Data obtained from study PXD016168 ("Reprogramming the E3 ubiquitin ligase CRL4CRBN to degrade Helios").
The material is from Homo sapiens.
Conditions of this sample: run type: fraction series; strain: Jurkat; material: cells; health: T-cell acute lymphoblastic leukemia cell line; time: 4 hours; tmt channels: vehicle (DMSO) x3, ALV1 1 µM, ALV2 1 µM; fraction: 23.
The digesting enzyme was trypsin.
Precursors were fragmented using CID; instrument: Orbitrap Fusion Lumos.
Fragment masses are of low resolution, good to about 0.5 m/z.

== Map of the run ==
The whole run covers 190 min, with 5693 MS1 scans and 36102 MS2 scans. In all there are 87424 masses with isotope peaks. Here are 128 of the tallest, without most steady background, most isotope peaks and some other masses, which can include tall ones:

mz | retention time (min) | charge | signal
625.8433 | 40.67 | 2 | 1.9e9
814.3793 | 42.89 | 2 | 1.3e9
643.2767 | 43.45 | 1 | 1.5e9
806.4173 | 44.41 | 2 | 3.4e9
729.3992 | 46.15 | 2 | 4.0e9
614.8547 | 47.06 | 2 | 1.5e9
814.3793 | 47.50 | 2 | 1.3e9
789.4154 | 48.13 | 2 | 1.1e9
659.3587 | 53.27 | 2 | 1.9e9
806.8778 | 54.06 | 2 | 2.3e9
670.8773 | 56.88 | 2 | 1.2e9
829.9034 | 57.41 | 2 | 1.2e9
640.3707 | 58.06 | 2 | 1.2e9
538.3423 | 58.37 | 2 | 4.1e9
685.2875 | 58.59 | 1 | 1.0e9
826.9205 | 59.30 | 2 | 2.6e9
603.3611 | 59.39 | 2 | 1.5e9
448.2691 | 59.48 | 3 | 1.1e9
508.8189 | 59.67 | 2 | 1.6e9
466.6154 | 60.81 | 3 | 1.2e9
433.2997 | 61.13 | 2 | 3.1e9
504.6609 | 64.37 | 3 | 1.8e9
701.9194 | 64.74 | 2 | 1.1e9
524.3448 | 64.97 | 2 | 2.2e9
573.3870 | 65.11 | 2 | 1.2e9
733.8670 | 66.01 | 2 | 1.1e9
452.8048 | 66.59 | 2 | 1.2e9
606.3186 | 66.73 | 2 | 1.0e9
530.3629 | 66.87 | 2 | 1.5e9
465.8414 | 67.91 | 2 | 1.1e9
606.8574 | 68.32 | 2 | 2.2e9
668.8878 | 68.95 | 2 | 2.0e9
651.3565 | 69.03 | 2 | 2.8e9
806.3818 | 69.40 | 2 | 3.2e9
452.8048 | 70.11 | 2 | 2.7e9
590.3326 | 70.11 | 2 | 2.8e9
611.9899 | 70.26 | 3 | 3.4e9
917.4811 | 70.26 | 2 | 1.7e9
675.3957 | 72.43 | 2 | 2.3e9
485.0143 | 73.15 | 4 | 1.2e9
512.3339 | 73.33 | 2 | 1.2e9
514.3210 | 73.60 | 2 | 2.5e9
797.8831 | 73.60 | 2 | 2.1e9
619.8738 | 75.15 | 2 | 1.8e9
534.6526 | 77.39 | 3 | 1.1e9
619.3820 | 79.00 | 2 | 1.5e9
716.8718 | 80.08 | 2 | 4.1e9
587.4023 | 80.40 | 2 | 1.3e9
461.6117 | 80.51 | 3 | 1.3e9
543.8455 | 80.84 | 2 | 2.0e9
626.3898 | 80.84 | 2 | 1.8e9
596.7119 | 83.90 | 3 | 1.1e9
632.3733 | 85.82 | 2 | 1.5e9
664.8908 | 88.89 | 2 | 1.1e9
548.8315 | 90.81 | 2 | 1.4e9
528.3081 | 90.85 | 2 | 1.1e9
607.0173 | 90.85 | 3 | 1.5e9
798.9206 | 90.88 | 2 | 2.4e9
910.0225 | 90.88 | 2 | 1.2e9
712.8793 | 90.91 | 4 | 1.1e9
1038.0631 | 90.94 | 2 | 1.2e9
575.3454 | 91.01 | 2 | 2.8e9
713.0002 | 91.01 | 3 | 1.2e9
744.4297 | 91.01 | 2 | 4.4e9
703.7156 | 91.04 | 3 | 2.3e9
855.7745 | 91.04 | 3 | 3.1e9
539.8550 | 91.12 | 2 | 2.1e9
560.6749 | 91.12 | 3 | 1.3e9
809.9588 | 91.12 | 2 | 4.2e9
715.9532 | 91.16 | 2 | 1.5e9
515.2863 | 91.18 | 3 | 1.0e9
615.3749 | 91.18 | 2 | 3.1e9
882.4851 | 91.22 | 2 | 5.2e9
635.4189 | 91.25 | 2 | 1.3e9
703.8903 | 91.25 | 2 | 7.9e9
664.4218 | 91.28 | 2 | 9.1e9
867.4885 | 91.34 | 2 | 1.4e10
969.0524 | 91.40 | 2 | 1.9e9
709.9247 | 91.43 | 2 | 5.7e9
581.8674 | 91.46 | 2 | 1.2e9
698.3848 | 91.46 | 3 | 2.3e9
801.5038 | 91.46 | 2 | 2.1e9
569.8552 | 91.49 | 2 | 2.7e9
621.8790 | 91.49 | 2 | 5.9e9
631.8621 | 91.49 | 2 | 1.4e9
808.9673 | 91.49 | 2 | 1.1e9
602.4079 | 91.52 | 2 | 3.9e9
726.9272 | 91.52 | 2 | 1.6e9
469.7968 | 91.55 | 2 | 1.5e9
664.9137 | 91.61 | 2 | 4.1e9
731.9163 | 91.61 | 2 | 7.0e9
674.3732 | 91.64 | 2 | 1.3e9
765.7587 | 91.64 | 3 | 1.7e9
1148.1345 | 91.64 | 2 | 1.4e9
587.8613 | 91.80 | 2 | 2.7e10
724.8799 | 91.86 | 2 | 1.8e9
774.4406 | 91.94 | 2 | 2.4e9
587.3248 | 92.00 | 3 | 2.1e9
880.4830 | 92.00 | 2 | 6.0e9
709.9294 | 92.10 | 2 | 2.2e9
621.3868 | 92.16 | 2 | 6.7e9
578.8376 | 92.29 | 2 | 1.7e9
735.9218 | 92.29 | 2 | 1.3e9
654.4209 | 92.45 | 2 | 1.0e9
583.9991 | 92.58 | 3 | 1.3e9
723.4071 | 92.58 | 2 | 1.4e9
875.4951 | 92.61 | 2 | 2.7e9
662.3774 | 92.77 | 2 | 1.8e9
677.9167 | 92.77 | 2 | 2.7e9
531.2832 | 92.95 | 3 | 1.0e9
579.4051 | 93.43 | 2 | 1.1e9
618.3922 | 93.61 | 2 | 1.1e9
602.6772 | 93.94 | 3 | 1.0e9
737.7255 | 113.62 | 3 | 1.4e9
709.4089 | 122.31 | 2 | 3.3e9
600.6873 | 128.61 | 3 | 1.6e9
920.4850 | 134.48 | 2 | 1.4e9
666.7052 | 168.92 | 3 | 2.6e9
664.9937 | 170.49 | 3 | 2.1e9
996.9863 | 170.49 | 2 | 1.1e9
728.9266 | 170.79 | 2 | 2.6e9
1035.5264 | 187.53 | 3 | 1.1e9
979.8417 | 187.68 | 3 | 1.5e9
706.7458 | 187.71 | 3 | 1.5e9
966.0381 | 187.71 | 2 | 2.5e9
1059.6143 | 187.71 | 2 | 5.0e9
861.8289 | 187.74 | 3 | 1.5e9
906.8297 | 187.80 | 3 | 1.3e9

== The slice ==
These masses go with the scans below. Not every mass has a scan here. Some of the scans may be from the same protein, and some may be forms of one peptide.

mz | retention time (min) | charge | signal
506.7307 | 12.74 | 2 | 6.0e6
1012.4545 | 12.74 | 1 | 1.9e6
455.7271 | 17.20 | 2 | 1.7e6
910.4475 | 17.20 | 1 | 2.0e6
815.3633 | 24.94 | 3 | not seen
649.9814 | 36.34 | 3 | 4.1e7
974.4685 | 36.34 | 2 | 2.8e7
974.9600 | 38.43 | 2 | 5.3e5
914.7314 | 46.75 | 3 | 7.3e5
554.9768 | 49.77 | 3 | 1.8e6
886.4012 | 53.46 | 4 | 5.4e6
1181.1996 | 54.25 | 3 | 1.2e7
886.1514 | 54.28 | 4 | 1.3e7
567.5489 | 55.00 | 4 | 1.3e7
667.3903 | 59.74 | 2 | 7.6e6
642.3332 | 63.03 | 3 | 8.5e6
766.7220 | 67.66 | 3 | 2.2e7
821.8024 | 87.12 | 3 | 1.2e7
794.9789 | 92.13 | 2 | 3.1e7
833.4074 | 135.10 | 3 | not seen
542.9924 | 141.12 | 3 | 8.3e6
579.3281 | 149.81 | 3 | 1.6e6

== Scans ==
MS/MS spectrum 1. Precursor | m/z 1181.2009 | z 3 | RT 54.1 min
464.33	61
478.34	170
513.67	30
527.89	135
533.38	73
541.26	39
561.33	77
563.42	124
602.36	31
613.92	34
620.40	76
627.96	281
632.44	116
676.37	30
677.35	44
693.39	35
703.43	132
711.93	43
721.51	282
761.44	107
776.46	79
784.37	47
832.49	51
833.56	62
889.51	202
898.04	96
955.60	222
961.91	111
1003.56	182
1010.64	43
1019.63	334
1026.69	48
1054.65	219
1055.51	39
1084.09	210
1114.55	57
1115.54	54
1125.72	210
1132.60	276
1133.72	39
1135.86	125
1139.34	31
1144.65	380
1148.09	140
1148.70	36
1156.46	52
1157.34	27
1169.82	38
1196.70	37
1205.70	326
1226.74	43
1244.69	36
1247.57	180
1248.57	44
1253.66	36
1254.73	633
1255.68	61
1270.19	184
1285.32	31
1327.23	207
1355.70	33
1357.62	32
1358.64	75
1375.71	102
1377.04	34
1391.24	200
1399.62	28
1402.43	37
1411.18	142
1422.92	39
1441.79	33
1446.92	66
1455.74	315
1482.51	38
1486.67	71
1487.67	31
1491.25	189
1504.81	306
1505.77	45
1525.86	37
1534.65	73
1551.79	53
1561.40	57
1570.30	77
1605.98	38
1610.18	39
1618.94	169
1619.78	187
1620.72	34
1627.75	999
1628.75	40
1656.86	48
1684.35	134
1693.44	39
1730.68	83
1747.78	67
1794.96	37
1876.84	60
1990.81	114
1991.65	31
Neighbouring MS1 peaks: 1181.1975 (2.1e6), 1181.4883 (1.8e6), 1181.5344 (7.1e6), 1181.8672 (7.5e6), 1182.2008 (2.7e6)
Matched peaks:
1627.75: b29^2
1254.73: b10
1144.65: y21^2
1019.63: b17^2
1205.70: b20^2
1455.74: b25^2
1504.81: y14
721.51: b5
627.96: b10^2
1132.60: y11
955.60: b7
1054.65: b8
1084.09: b18^2
1125.72: b9
1327.23: b22^2
889.51: y9
1391.24: b24^2
1491.25: b26^2
1619.78: y15
1270.19: b21^2
1003.56: y10
1247.57: y12
478.34: b7^2
1618.94: b29-H2O^2
1411.18: y26^2
1148.09: b19^2
527.89: b8^2
1684.35: b30^2
703.43: b5-H2O
563.42: b9^2
632.44: y6
1990.81: y18
961.91: b16^2
761.44: y7
1375.71: y13
898.04: b15^2
776.46: b13^2
1570.30: b28^2
561.33: y5
620.40: b4
1358.64: y13-NH3
533.38: b3
1486.67: y14-H2O
1747.78: y16
833.56: b14^2
1255.68: b10+i
1876.84: y17
1114.55: y11-H2O
1551.79: b13
832.49: y8
1026.69: a8
1505.77: y14+i
1248.57: y12+i
711.93: b12^2
1226.74: a10
1133.72: y11+i
1422.92: b12
1055.51: b8+i
1794.96: b15
1244.69: y23^2
1620.72: y15+i
1355.70: b23^2
1357.62: y13-H2O
1991.65: y18+i
602.36: b4-H2O
Putative peptide: [TMT6plex]-TAMSTPHVAEPAENEQDEQDENGAEASADLR
Confidence in the match: 0.99
Source protein: Moesin (MSN, P26038)

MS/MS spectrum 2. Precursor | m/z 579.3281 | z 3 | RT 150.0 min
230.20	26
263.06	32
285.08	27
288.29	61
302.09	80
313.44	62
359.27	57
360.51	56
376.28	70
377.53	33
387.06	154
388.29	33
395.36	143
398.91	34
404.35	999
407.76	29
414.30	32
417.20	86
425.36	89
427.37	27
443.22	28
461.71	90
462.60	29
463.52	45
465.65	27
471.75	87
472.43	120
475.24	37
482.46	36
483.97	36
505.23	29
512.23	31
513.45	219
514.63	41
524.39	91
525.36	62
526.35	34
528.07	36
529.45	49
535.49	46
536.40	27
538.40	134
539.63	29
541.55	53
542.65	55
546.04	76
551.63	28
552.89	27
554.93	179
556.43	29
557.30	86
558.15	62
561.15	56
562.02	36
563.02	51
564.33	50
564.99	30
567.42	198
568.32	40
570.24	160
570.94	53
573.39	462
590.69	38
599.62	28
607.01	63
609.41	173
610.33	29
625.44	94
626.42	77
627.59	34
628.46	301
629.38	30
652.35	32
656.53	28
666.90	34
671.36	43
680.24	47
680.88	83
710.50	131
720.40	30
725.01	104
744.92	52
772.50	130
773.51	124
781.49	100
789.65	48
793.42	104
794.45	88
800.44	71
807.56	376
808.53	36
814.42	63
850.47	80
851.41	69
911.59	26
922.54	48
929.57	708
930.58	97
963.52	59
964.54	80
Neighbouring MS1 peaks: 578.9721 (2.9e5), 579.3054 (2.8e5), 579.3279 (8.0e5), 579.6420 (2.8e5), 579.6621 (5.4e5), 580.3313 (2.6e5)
Matched peaks:
404.35: y7^2
929.57: b6
573.39: parent-H2O^3
807.56: y7
628.46: b4
513.45: b3
554.93: y9^2
609.41: y5
395.36: y7-H2O^2
538.40: y4
710.50: y6
772.50: b12-H2O^2
725.01: b11^2
781.49: b12^2
930.58: b6+i
461.71: y8^2
425.36: y3
288.29: y2
922.54: y8
514.63: b3+i
808.53: y7+i
414.30: b2
629.38: b4+i
610.33: y5+i
Putative peptide: [TMT6plex]-IAVDWDPTALHLR
Confidence in the match: 0.99
Source protein: Ubiquitin carboxyl-terminal hydrolase 32 (USP32, Q8NFA0)

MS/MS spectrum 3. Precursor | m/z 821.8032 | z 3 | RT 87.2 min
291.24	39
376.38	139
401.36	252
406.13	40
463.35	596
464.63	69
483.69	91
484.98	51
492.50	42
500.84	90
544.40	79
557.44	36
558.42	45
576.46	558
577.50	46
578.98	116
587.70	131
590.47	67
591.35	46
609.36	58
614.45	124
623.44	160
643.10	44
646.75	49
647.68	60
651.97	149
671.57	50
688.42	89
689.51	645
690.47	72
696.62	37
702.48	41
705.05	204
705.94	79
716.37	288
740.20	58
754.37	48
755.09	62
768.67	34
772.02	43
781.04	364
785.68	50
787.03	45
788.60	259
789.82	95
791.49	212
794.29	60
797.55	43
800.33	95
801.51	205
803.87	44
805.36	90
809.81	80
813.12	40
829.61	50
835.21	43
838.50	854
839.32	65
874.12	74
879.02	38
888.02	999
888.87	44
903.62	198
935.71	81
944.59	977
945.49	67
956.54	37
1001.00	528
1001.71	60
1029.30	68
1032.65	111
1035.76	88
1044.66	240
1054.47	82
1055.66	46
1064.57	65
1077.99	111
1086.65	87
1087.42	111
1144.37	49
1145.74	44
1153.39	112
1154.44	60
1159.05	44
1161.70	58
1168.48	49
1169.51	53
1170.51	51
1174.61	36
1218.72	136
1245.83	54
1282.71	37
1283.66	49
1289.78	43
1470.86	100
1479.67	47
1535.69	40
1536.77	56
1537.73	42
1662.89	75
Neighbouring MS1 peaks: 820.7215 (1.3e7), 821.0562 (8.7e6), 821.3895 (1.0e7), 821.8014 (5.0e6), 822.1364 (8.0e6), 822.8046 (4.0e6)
Matched peaks:
888.02: b13^2
944.59: b14^2
838.50: b12^2
689.51: y4
463.35: y2
576.46: y3
1001.00: b15^2
781.04: b11^2
716.37: b10^2
788.60: y5
401.36: b3^2
1044.66: b16^2
801.51: b3
903.62: y6
623.44: b8^2
651.97: b9^2
376.38: y1
1218.72: y9
614.45: b8-H2O^2
1032.65: y7
500.84: b5^2
1035.76: b16-H2O^2
935.71: b14-H2O^2
544.40: b6^2
1662.89: y14
690.47: y4+i
1161.70: y8
1245.83: b8
671.57: y4-H2O
577.50: y3+i
558.42: y3-H2O
1289.78: y10
Putative peptide: [TMT6plex]-K[TMT6plex]VDAQSSAGEEDVLLSK[TMT6plex]
Confidence in the match: 0.99
Source protein: Ubiquitin carboxyl-terminal hydrolase 32 (USP32, Q8NFA0)

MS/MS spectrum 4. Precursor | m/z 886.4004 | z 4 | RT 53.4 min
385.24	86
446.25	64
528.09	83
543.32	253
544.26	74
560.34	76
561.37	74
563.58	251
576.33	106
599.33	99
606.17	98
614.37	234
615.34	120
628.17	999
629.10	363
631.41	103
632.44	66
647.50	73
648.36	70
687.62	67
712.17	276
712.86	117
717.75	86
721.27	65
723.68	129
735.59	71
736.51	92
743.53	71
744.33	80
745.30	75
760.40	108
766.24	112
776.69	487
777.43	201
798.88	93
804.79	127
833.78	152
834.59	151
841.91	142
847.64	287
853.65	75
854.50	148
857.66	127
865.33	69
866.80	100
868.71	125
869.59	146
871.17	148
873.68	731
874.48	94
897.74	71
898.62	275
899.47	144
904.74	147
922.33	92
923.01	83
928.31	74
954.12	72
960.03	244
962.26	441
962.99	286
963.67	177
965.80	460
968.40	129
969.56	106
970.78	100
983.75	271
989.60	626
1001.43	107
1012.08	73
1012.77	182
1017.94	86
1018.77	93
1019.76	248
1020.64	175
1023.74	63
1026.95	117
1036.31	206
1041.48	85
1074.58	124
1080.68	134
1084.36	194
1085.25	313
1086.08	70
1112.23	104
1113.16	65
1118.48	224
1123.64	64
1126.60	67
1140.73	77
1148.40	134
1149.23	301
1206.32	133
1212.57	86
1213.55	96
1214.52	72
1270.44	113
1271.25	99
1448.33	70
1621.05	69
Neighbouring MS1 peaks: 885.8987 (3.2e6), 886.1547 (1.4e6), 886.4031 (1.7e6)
Matched peaks:
628.17: b10^2
776.69: b13^2
962.26: b16^2
712.17: b12^2
898.62: b15^2
543.32: y5-H2O
563.58: b9^2
614.37: y6-H2O
1084.36: b18^2
1148.40: b19^2
1206.32: b20^2
615.34: y6-H2O+i
1270.44: b21^2
528.09: b8^2
744.33: y7-NH3
865.33: y16-H2O^2
721.27: b5
Putative peptide: [TMT6plex]-TAMSTPHVAEPAEN[Deamidated]EQDEQDENGAEASADLR
Confidence in the match: 0.30
Other possibilities: something unlisted (confidence 0.70)
Source protein: Moesin (MSN, P26038), if the peptide is right

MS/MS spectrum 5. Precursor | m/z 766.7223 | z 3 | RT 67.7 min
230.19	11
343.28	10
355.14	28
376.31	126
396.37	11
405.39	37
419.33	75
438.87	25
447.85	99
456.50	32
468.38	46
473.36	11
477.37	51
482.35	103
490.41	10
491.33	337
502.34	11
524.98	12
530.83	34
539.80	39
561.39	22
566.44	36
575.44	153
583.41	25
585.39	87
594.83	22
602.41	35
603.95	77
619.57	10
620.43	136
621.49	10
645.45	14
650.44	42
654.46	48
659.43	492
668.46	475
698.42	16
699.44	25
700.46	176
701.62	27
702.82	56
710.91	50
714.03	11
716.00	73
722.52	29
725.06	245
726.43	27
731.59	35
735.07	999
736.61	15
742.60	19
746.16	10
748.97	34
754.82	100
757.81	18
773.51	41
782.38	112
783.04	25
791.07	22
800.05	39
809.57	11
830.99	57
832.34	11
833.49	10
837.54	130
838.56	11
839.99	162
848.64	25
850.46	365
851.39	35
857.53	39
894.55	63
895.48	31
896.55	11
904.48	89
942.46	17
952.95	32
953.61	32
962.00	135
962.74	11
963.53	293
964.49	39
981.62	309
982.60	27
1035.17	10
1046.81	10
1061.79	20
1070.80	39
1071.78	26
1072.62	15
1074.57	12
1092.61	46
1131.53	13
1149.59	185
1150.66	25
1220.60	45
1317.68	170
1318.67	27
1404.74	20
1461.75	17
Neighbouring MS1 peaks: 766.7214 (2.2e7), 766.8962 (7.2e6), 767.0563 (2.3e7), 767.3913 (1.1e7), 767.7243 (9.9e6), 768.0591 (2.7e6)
Matched peaks:
659.43: y10^2
668.46: b11^2
850.46: y5
491.33: y2
981.62: b7
963.53: y6
725.06: b12^2
1149.59: y8
700.46: b4
1317.68: y10
839.99: b14^2
575.44: y8^2 or b9^2
620.43: y3
962.00: b16^2
837.54: b5
376.31: y1
782.38: b13^2
482.35: y6^2 or b7-H2O^2
447.85: b6^2
904.48: b15^2
585.39: b3
603.95: b10^2
419.33: b5^2
716.00: b12-H2O^2
894.55: b6
830.99: b14-H2O^2
702.82: y11^2
1092.61: y7
1220.60: y9
773.51: b13-H2O^2
800.05: y13^2
857.53: y14^2
964.49: y6+i
539.80: b8^2
731.59: y12^2
851.39: y5+i
530.83: b8-H2O^2
456.50: b2
952.95: b16-H2O^2
982.60: b7+i
1318.67: y10+i
701.62: b4+i
1150.66: y8+i
594.83: b10-H2O^2
1404.74: y11
1461.75: y12
838.56: b5+i
621.49: y3+i
Putative peptide: [TMT6plex]-ILEDHGSPAGEIDDEDK[TMT6plex]
Confidence in the match: 0.99
Source protein: Pericentriolar material 1 protein (PCM1, Q15154)

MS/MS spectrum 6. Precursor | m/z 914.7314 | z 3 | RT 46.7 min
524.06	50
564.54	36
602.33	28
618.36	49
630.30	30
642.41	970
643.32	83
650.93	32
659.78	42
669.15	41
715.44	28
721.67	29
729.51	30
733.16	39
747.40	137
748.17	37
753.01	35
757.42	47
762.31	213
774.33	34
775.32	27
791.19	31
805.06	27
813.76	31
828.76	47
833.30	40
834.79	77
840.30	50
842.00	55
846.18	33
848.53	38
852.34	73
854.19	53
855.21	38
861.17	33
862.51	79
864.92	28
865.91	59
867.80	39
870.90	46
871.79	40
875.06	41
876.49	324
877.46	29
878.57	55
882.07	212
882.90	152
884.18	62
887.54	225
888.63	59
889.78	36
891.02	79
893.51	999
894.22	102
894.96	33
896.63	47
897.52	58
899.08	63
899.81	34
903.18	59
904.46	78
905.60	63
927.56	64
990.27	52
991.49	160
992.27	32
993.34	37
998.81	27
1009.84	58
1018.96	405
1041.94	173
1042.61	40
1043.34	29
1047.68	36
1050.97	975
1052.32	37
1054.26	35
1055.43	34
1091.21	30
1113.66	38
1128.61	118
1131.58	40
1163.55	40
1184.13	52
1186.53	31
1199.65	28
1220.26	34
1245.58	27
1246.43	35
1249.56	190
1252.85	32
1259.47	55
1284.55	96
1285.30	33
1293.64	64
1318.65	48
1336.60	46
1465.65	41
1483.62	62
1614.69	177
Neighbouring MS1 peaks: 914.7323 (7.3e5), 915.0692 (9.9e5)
Matched peaks:
1050.97: b17^2
642.41: y5
876.49: b6 or b14^2
1249.56: b10
1614.69: b13
1041.94: b17-H2O^2
991.49: y8
747.40: b5 or y12^2
1128.61: y9
1284.55: b21^2
643.32: y5+i
904.46: y7
1483.62: b12
618.36: b4
757.42: y6
1336.60: b11
1163.55: b19^2
Putative peptide: [TMT6plex]-ASETEENGSDSFMHSM[Oxidation]DPQLER
Confidence in the match: 0.99
Source protein: Isoform 2 of Dynamin-1 (DNM1, Q05193-2) (or a close relative)

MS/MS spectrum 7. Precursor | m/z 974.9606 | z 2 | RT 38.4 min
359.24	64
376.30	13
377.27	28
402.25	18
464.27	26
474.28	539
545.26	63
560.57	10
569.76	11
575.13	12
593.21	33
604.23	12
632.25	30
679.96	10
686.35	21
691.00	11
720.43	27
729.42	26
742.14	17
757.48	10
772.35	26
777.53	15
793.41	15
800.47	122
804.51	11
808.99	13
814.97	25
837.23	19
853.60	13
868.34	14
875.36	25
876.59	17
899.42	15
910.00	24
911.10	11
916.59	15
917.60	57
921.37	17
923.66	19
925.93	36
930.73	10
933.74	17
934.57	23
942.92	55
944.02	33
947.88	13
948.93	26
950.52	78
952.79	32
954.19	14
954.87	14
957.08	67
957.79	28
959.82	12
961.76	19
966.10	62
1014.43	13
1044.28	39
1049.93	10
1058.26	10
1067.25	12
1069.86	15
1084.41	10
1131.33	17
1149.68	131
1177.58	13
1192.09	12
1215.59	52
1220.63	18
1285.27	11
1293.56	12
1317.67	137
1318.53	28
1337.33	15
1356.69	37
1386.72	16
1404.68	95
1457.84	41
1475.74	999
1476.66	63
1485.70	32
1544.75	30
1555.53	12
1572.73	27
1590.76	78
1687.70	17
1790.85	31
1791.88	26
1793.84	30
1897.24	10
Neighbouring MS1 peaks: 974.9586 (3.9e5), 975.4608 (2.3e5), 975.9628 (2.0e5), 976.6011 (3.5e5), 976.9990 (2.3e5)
Matched peaks:
1475.74: y15
474.28: b2
1317.67: y13
1149.68: y11
800.47: b6
1404.68: y14
1590.76: y16
359.24: b1
545.26: b3
1476.66: y15+i
966.10: parent-H2O^2
1356.69: b12
593.21: y5
1485.70: b13
632.25: b4
1318.53: y13+i
1572.73: y16-H2O
729.42: b5
464.27: y4
772.35: a6
793.41: y7
Putative peptide: [TMT6plex]-EN[Deamidated]ASPAPGTTAEEAMSR
Confidence in the match: 0.98
Source protein: Large proline-rich protein BAG6 (BAG6, P46379)

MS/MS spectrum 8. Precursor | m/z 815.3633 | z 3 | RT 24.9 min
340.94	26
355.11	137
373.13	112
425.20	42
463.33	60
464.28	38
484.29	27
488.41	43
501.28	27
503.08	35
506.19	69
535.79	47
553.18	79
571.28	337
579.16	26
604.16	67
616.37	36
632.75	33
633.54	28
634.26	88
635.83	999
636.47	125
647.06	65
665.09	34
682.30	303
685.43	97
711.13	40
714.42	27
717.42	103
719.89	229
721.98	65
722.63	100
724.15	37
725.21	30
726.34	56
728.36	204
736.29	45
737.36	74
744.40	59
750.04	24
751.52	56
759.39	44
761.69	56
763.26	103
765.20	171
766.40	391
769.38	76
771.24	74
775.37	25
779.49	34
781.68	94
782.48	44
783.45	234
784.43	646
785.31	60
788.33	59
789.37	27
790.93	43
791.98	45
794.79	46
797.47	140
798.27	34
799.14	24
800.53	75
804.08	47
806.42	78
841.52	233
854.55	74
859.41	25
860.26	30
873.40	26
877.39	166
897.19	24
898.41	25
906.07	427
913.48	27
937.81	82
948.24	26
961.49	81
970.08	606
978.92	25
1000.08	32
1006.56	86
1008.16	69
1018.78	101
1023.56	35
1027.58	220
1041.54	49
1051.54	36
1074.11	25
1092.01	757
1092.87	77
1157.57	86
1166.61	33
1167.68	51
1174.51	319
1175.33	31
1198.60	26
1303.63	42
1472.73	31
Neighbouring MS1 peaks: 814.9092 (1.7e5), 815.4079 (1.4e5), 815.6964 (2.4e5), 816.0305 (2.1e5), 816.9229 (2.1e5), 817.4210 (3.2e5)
Matched peaks:
635.83: b10^2
1092.01: b18^2
784.43: b13^2
970.08: b16^2
906.07: b15^2
571.28: b9^2
1174.51: y10
841.52: b14^2
719.89: b12^2
1027.58: b17^2
877.39: y7
636.47: b4
373.13: y3-H2O
763.26: y6
1018.78: b17-H2O^2
634.26: y5
1157.57: y10-NH3
1006.56: y8
737.36: b5
854.55: y15^2
506.19: y4
1303.63: y11
1175.33: y10+i
Putative peptide: [TMT6plex]-TAM[Oxidation]STPHVAEPAENEQDEQD
Confidence in the match: 0.99
Source protein: Moesin (MSN, P26038)

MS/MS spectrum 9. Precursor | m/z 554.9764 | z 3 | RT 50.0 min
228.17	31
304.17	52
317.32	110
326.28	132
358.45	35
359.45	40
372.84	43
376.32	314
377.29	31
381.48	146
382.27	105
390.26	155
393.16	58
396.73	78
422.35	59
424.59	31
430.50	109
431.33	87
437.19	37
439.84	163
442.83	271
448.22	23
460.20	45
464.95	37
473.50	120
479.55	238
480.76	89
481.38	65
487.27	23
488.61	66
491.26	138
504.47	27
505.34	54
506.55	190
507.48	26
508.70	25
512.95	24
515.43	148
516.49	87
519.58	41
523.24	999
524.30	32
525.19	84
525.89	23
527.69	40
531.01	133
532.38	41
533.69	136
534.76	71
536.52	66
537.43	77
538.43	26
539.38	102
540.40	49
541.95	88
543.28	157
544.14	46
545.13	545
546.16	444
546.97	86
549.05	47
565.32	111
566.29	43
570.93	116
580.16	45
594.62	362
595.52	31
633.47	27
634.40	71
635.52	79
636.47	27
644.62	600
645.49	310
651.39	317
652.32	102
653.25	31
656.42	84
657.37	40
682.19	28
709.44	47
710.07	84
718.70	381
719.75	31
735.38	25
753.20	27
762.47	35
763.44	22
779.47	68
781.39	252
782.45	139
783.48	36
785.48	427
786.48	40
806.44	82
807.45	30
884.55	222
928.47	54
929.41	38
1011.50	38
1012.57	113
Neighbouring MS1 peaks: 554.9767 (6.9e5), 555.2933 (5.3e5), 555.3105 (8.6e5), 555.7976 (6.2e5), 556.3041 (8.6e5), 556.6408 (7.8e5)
Matched peaks:
523.24: y2
644.62: b9^2
785.48: b5
651.39: y3
376.32: y1
442.83: b6^2
884.55: b6
439.84: y5^2
543.28: b3
390.26: y4^2
515.43: a3
326.28: y3^2
570.93: b8^2
1012.57: b7
652.32: y3+i
656.42: b4
634.40: y3-NH3
779.47: y4
505.34: y2-H2O
544.14: b3+i
657.37: b4+i
786.48: b5+i
762.47: y4-NH3
524.30: y2+i
377.29: y1+i
763.44: y4-NH3+i
Putative peptide: [TMT6plex]-PDTIEVQQM[Oxidation]K[TMT6plex]
Confidence in the match: 0.99
Source protein: Moesin (MSN, P26038) (or a close relative)

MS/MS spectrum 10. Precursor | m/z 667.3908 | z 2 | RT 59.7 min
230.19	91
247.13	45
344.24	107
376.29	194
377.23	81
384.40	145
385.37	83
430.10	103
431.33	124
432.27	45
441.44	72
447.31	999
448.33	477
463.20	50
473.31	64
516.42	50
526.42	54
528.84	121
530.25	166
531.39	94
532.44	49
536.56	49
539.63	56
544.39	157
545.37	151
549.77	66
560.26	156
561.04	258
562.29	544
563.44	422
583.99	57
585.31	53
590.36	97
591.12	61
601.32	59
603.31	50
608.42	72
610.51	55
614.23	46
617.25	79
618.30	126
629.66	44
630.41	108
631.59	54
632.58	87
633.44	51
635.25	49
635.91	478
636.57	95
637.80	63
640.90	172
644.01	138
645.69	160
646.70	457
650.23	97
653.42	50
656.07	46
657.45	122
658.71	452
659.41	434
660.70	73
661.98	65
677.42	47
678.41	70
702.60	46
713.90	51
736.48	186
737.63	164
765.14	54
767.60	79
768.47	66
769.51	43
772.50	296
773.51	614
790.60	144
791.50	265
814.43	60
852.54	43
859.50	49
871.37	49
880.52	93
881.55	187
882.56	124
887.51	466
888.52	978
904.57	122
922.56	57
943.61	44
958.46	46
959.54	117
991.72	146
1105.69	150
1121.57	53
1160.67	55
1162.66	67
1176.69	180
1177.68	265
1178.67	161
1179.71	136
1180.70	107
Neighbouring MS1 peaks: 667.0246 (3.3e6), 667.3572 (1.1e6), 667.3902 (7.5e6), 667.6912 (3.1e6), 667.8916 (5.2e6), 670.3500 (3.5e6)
Matched peaks:
447.31: y2
562.29: y3
887.51: b6
658.71: parent-H2O^2
772.50: b5
376.29: y1
544.39: b3
790.60: y5
431.33: b2
657.45: b4
344.24: b1
526.42: b3-H2O
516.42: a3
859.50: a6
677.42: y4
958.46: b7
432.27: b2+i
Putative peptide: [TMT6plex]-NSLLDDAK[TMT6plex]
Confidence in the match: 0.99
Source protein: Peroxisomal coenzyme A diphosphatase NUDT7 (NUDT7, P0C024)

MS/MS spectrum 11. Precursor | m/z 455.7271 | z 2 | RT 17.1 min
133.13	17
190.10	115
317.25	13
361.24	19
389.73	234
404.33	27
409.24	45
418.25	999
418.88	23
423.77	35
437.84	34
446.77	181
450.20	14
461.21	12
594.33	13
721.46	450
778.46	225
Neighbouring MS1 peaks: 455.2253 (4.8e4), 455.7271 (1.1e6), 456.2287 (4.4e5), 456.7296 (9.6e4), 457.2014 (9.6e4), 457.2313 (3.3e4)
Matched peaks:
721.46: b5
778.46: b6
446.77: parent-H2O^2
190.10: y3
404.33: b2
133.13: y2
594.33: y7
317.25: b1
Putative peptide: [TMT6plex]-SSGPYGGG
Confidence in the match: 0.99
Source protein: Heterogeneous nuclear ribonucleoprotein A1 (HNRNPA1, P09651) (or a close relative)

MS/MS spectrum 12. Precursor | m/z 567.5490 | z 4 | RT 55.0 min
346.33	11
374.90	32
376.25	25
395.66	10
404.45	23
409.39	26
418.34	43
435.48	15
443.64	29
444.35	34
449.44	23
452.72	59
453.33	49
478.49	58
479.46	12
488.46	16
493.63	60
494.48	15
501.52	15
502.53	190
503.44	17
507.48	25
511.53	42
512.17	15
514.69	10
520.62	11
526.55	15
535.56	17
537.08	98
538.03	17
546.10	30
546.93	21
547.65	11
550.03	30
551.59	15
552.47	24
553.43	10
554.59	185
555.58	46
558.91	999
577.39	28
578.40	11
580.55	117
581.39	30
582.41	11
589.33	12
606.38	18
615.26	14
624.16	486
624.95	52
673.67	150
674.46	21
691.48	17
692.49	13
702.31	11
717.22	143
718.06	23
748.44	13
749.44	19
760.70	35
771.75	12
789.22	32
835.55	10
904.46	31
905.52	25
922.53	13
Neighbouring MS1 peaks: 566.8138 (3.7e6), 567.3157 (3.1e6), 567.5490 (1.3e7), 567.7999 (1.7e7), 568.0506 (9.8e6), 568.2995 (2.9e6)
Matched peaks:
624.16: y11^2
554.59: b9^2
673.67: y12^2
717.22: y13^2 or y6-NH3
580.55: y10^2
537.08: y9^2
904.46: b7-H2O
577.39: b3
578.40: b3+i
Putative peptide: [TMT6plex]-TFVNGSSVSSPIQLHHGDR
Confidence in the match: 0.99
Source protein: Kinesin-like protein KIF13B (KIF13B, Q9NQT8)

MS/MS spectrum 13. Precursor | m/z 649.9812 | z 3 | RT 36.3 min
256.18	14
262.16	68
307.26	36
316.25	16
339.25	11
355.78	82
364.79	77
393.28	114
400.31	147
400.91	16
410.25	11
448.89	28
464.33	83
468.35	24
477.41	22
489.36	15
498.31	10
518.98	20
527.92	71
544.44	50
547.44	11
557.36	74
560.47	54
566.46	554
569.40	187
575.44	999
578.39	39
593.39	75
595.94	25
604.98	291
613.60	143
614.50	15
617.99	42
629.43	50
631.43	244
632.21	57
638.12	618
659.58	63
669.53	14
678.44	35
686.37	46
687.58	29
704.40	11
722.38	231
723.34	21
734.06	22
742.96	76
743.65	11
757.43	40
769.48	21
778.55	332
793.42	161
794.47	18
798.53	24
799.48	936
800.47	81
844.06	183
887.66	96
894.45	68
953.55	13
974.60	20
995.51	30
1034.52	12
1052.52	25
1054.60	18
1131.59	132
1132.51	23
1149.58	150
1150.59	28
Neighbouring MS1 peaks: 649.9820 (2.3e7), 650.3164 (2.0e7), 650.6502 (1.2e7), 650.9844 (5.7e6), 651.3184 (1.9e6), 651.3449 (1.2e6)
Compared with scan 7, the neutral mass is about 0.98 Da lighter. The peaks in common include that scan's y4, y5, y7 and y11.
Matched peaks:
575.44: y11^2
799.48: b6
566.46: y11-H2O^2
778.55: b14^2
604.98: b11-H2O^2
631.43: b4
722.38: y6
569.40: b10-H2O^2
844.06: b15^2
793.42: y7
1149.58: y11
400.31: b6^2
1131.59: y11-H2O
393.28: y3
887.66: b16^2
464.33: y4
800.47: b6+i
742.96: b13^2
593.39: y5
527.92: b9^2
262.16: y2
894.45: y8
659.58: y13^2
544.44: b3
578.39: b10^2
678.44: b12^2
995.51: y9
1150.59: y11+i
1052.52: y10
468.35: b8-H2O^2
1132.51: y11-H2O+i
477.41: b8^2
734.06: b13-H2O^2
769.48: b14-H2O^2
723.34: y6+i
1054.60: b9
794.47: y7+i
953.55: b8
Putative peptide: [TMT6plex]-ENASPAPGTTAEEAMSR
Confidence in the match: 0.99
Source protein: Large proline-rich protein BAG6 (BAG6, P46379)

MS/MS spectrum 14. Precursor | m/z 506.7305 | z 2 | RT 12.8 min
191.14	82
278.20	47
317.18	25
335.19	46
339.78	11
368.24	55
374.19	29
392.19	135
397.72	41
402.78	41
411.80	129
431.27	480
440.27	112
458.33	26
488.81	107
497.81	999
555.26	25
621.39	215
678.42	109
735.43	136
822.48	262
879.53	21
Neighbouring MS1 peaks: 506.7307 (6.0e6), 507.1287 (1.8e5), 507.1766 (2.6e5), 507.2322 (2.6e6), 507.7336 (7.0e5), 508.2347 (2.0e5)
Matched peaks:
497.81: parent-H2O^2
822.48: b8
621.39: b5
735.43: b7
392.19: y5
440.27: b4-H2O
678.42: b6
191.14: y2
278.20: y3
335.19: y4
374.19: y5-H2O
458.33: b4
555.26: y6
317.18: y4-H2O
879.53: b9
Putative peptide: [TMT6plex]-GGGGYGGSGD
Confidence in the match: 0.99
Source protein: Heterogeneous nuclear ribonucleoprotein A1 (HNRNPA1, P09651) (or a close relative)

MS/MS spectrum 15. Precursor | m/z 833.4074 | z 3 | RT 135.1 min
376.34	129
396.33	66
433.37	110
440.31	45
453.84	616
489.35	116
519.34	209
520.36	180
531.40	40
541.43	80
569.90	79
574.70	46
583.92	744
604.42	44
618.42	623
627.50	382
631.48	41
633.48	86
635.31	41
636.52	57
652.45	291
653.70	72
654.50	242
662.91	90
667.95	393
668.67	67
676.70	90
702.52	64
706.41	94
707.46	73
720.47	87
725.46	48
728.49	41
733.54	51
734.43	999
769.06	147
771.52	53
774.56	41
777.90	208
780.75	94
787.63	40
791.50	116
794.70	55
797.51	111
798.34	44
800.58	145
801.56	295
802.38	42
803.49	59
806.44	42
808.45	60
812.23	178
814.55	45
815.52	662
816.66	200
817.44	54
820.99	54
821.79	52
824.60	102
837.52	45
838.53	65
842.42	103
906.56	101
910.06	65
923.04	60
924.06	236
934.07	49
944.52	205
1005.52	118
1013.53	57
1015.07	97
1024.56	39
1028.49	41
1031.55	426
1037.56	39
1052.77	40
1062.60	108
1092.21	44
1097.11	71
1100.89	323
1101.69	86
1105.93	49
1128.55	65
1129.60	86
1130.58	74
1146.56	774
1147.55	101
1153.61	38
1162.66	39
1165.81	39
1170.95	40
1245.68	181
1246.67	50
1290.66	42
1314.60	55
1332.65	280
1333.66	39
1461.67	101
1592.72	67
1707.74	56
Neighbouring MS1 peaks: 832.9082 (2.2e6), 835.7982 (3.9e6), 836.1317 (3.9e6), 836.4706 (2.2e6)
Matched peaks: none made
Putative peptide: no peptide assigned

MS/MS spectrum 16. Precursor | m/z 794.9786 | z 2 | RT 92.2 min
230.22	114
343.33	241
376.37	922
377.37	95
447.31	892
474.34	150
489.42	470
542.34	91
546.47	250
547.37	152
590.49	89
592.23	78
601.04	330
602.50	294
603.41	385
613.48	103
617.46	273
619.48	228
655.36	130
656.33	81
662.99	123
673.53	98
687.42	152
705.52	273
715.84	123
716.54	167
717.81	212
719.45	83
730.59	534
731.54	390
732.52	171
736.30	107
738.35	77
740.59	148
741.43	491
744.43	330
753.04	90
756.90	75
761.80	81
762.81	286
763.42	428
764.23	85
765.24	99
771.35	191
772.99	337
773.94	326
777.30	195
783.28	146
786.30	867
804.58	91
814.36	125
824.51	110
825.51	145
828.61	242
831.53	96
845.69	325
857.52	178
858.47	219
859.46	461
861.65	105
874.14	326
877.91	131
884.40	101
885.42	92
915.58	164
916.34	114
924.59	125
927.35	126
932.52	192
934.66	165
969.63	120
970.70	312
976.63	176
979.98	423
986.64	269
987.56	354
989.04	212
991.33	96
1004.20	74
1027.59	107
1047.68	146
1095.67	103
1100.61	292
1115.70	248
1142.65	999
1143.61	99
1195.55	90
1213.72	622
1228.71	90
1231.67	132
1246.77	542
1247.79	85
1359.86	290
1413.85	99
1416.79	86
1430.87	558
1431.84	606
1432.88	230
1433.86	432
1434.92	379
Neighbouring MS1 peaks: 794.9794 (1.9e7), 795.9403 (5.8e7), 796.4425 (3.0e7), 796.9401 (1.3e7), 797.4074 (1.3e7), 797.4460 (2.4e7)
Matched peaks:
376.37: y1
786.30: parent-H2O^2
1213.72: b9
1246.77: y9
730.59: y5
489.42: y2
859.46: b5
603.41: b3
987.56: b7
602.50: y3
1100.61: b8
986.64: y7
1115.70: y8
343.33: b1
858.47: y6
474.34: b2
969.63: y7-NH3 or b7-H2O
673.53: y4
831.53: a5
377.37: y1+i
1228.71: y9-H2O
1247.79: y9+i
Putative peptide: [TMT6plex]-LMEQQGALLK[TMT6plex]
Confidence in the match: 0.99
Source protein: Outer dense fiber protein 2 (ODF2, Q5BJF6)

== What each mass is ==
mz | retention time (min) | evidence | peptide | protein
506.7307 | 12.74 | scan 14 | [TMT6plex]-GGGGYGGSGD | HNRNPA1 (or a close relative)
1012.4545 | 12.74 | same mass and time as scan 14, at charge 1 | [TMT6plex]-GGGGYGGSGD | HNRNPA1 (or a close relative)
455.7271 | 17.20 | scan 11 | [TMT6plex]-SSGPYGGG | HNRNPA1 (or a close relative)
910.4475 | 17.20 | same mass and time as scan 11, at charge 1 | [TMT6plex]-SSGPYGGG | HNRNPA1 (or a close relative)
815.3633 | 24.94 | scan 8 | [TMT6plex]-TAM[Oxidation]STPHVAEPAENEQDEQD | MSN
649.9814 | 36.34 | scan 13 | [TMT6plex]-ENASPAPGTTAEEAMSR | BAG6
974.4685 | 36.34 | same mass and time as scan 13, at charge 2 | [TMT6plex]-ENASPAPGTTAEEAMSR | BAG6
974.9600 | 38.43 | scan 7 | [TMT6plex]-EN[Deamidated]ASPAPGTTAEEAMSR | BAG6
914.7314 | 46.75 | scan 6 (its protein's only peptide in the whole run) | [TMT6plex]-ASETEENGSDSFMHSM[Oxidation]DPQLER | DNM1 (or a close relative) (rests on one peptide)
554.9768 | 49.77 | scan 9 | [TMT6plex]-PDTIEVQQM[Oxidation]K[TMT6plex] | MSN (or a close relative)
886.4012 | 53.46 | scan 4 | [TMT6plex]-TAMSTPHVAEPAEN[Deamidated]EQDEQDENGAEASADLR (only a guess) | MSN, if the peptide is right
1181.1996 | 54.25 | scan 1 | [TMT6plex]-TAMSTPHVAEPAENEQDEQDENGAEASADLR | MSN
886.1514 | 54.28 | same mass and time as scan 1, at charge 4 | [TMT6plex]-TAMSTPHVAEPAENEQDEQDENGAEASADLR | MSN
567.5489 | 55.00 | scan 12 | [TMT6plex]-TFVNGSSVSSPIQLHHGDR | KIF13B
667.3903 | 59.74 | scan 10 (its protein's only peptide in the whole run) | [TMT6plex]-NSLLDDAK[TMT6plex] | NUDT7 (rests on one peptide)
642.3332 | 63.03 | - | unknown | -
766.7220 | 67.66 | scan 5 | [TMT6plex]-ILEDHGSPAGEIDDEDK[TMT6plex] | PCM1
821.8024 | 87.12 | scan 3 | [TMT6plex]-K[TMT6plex]VDAQSSAGEEDVLLSK[TMT6plex] | USP32
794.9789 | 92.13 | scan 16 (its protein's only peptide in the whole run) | [TMT6plex]-LMEQQGALLK[TMT6plex] | ODF2 (rests on one peptide)
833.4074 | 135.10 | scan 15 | unknown | -
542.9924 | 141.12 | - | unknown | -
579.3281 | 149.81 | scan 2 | [TMT6plex]-IAVDWDPTALHLR | USP32

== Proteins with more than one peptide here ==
- Scans 1, 8 and 9: 3 peptides of Moesin (MSN, P26038). These scans cover residues 297-306 and 465-495 of its 577 residues. 1 of the peptides could also come from a close relative. Scan 4 may belong here too.
- Scans 2 and 3: 2 peptides of Ubiquitin carboxyl-terminal hydrolase 32 (USP32, Q8NFA0). These scans cover residues 1195-1207 and 1344-1360 of its 1604 residues.
- Scans 11 and 14: 2 peptides of Heterogeneous nuclear ribonucleoprotein A1 (HNRNPA1, P09651). These scans cover residues 233-242 and 337-344 of its 372 residues. Each could also come from a close relative.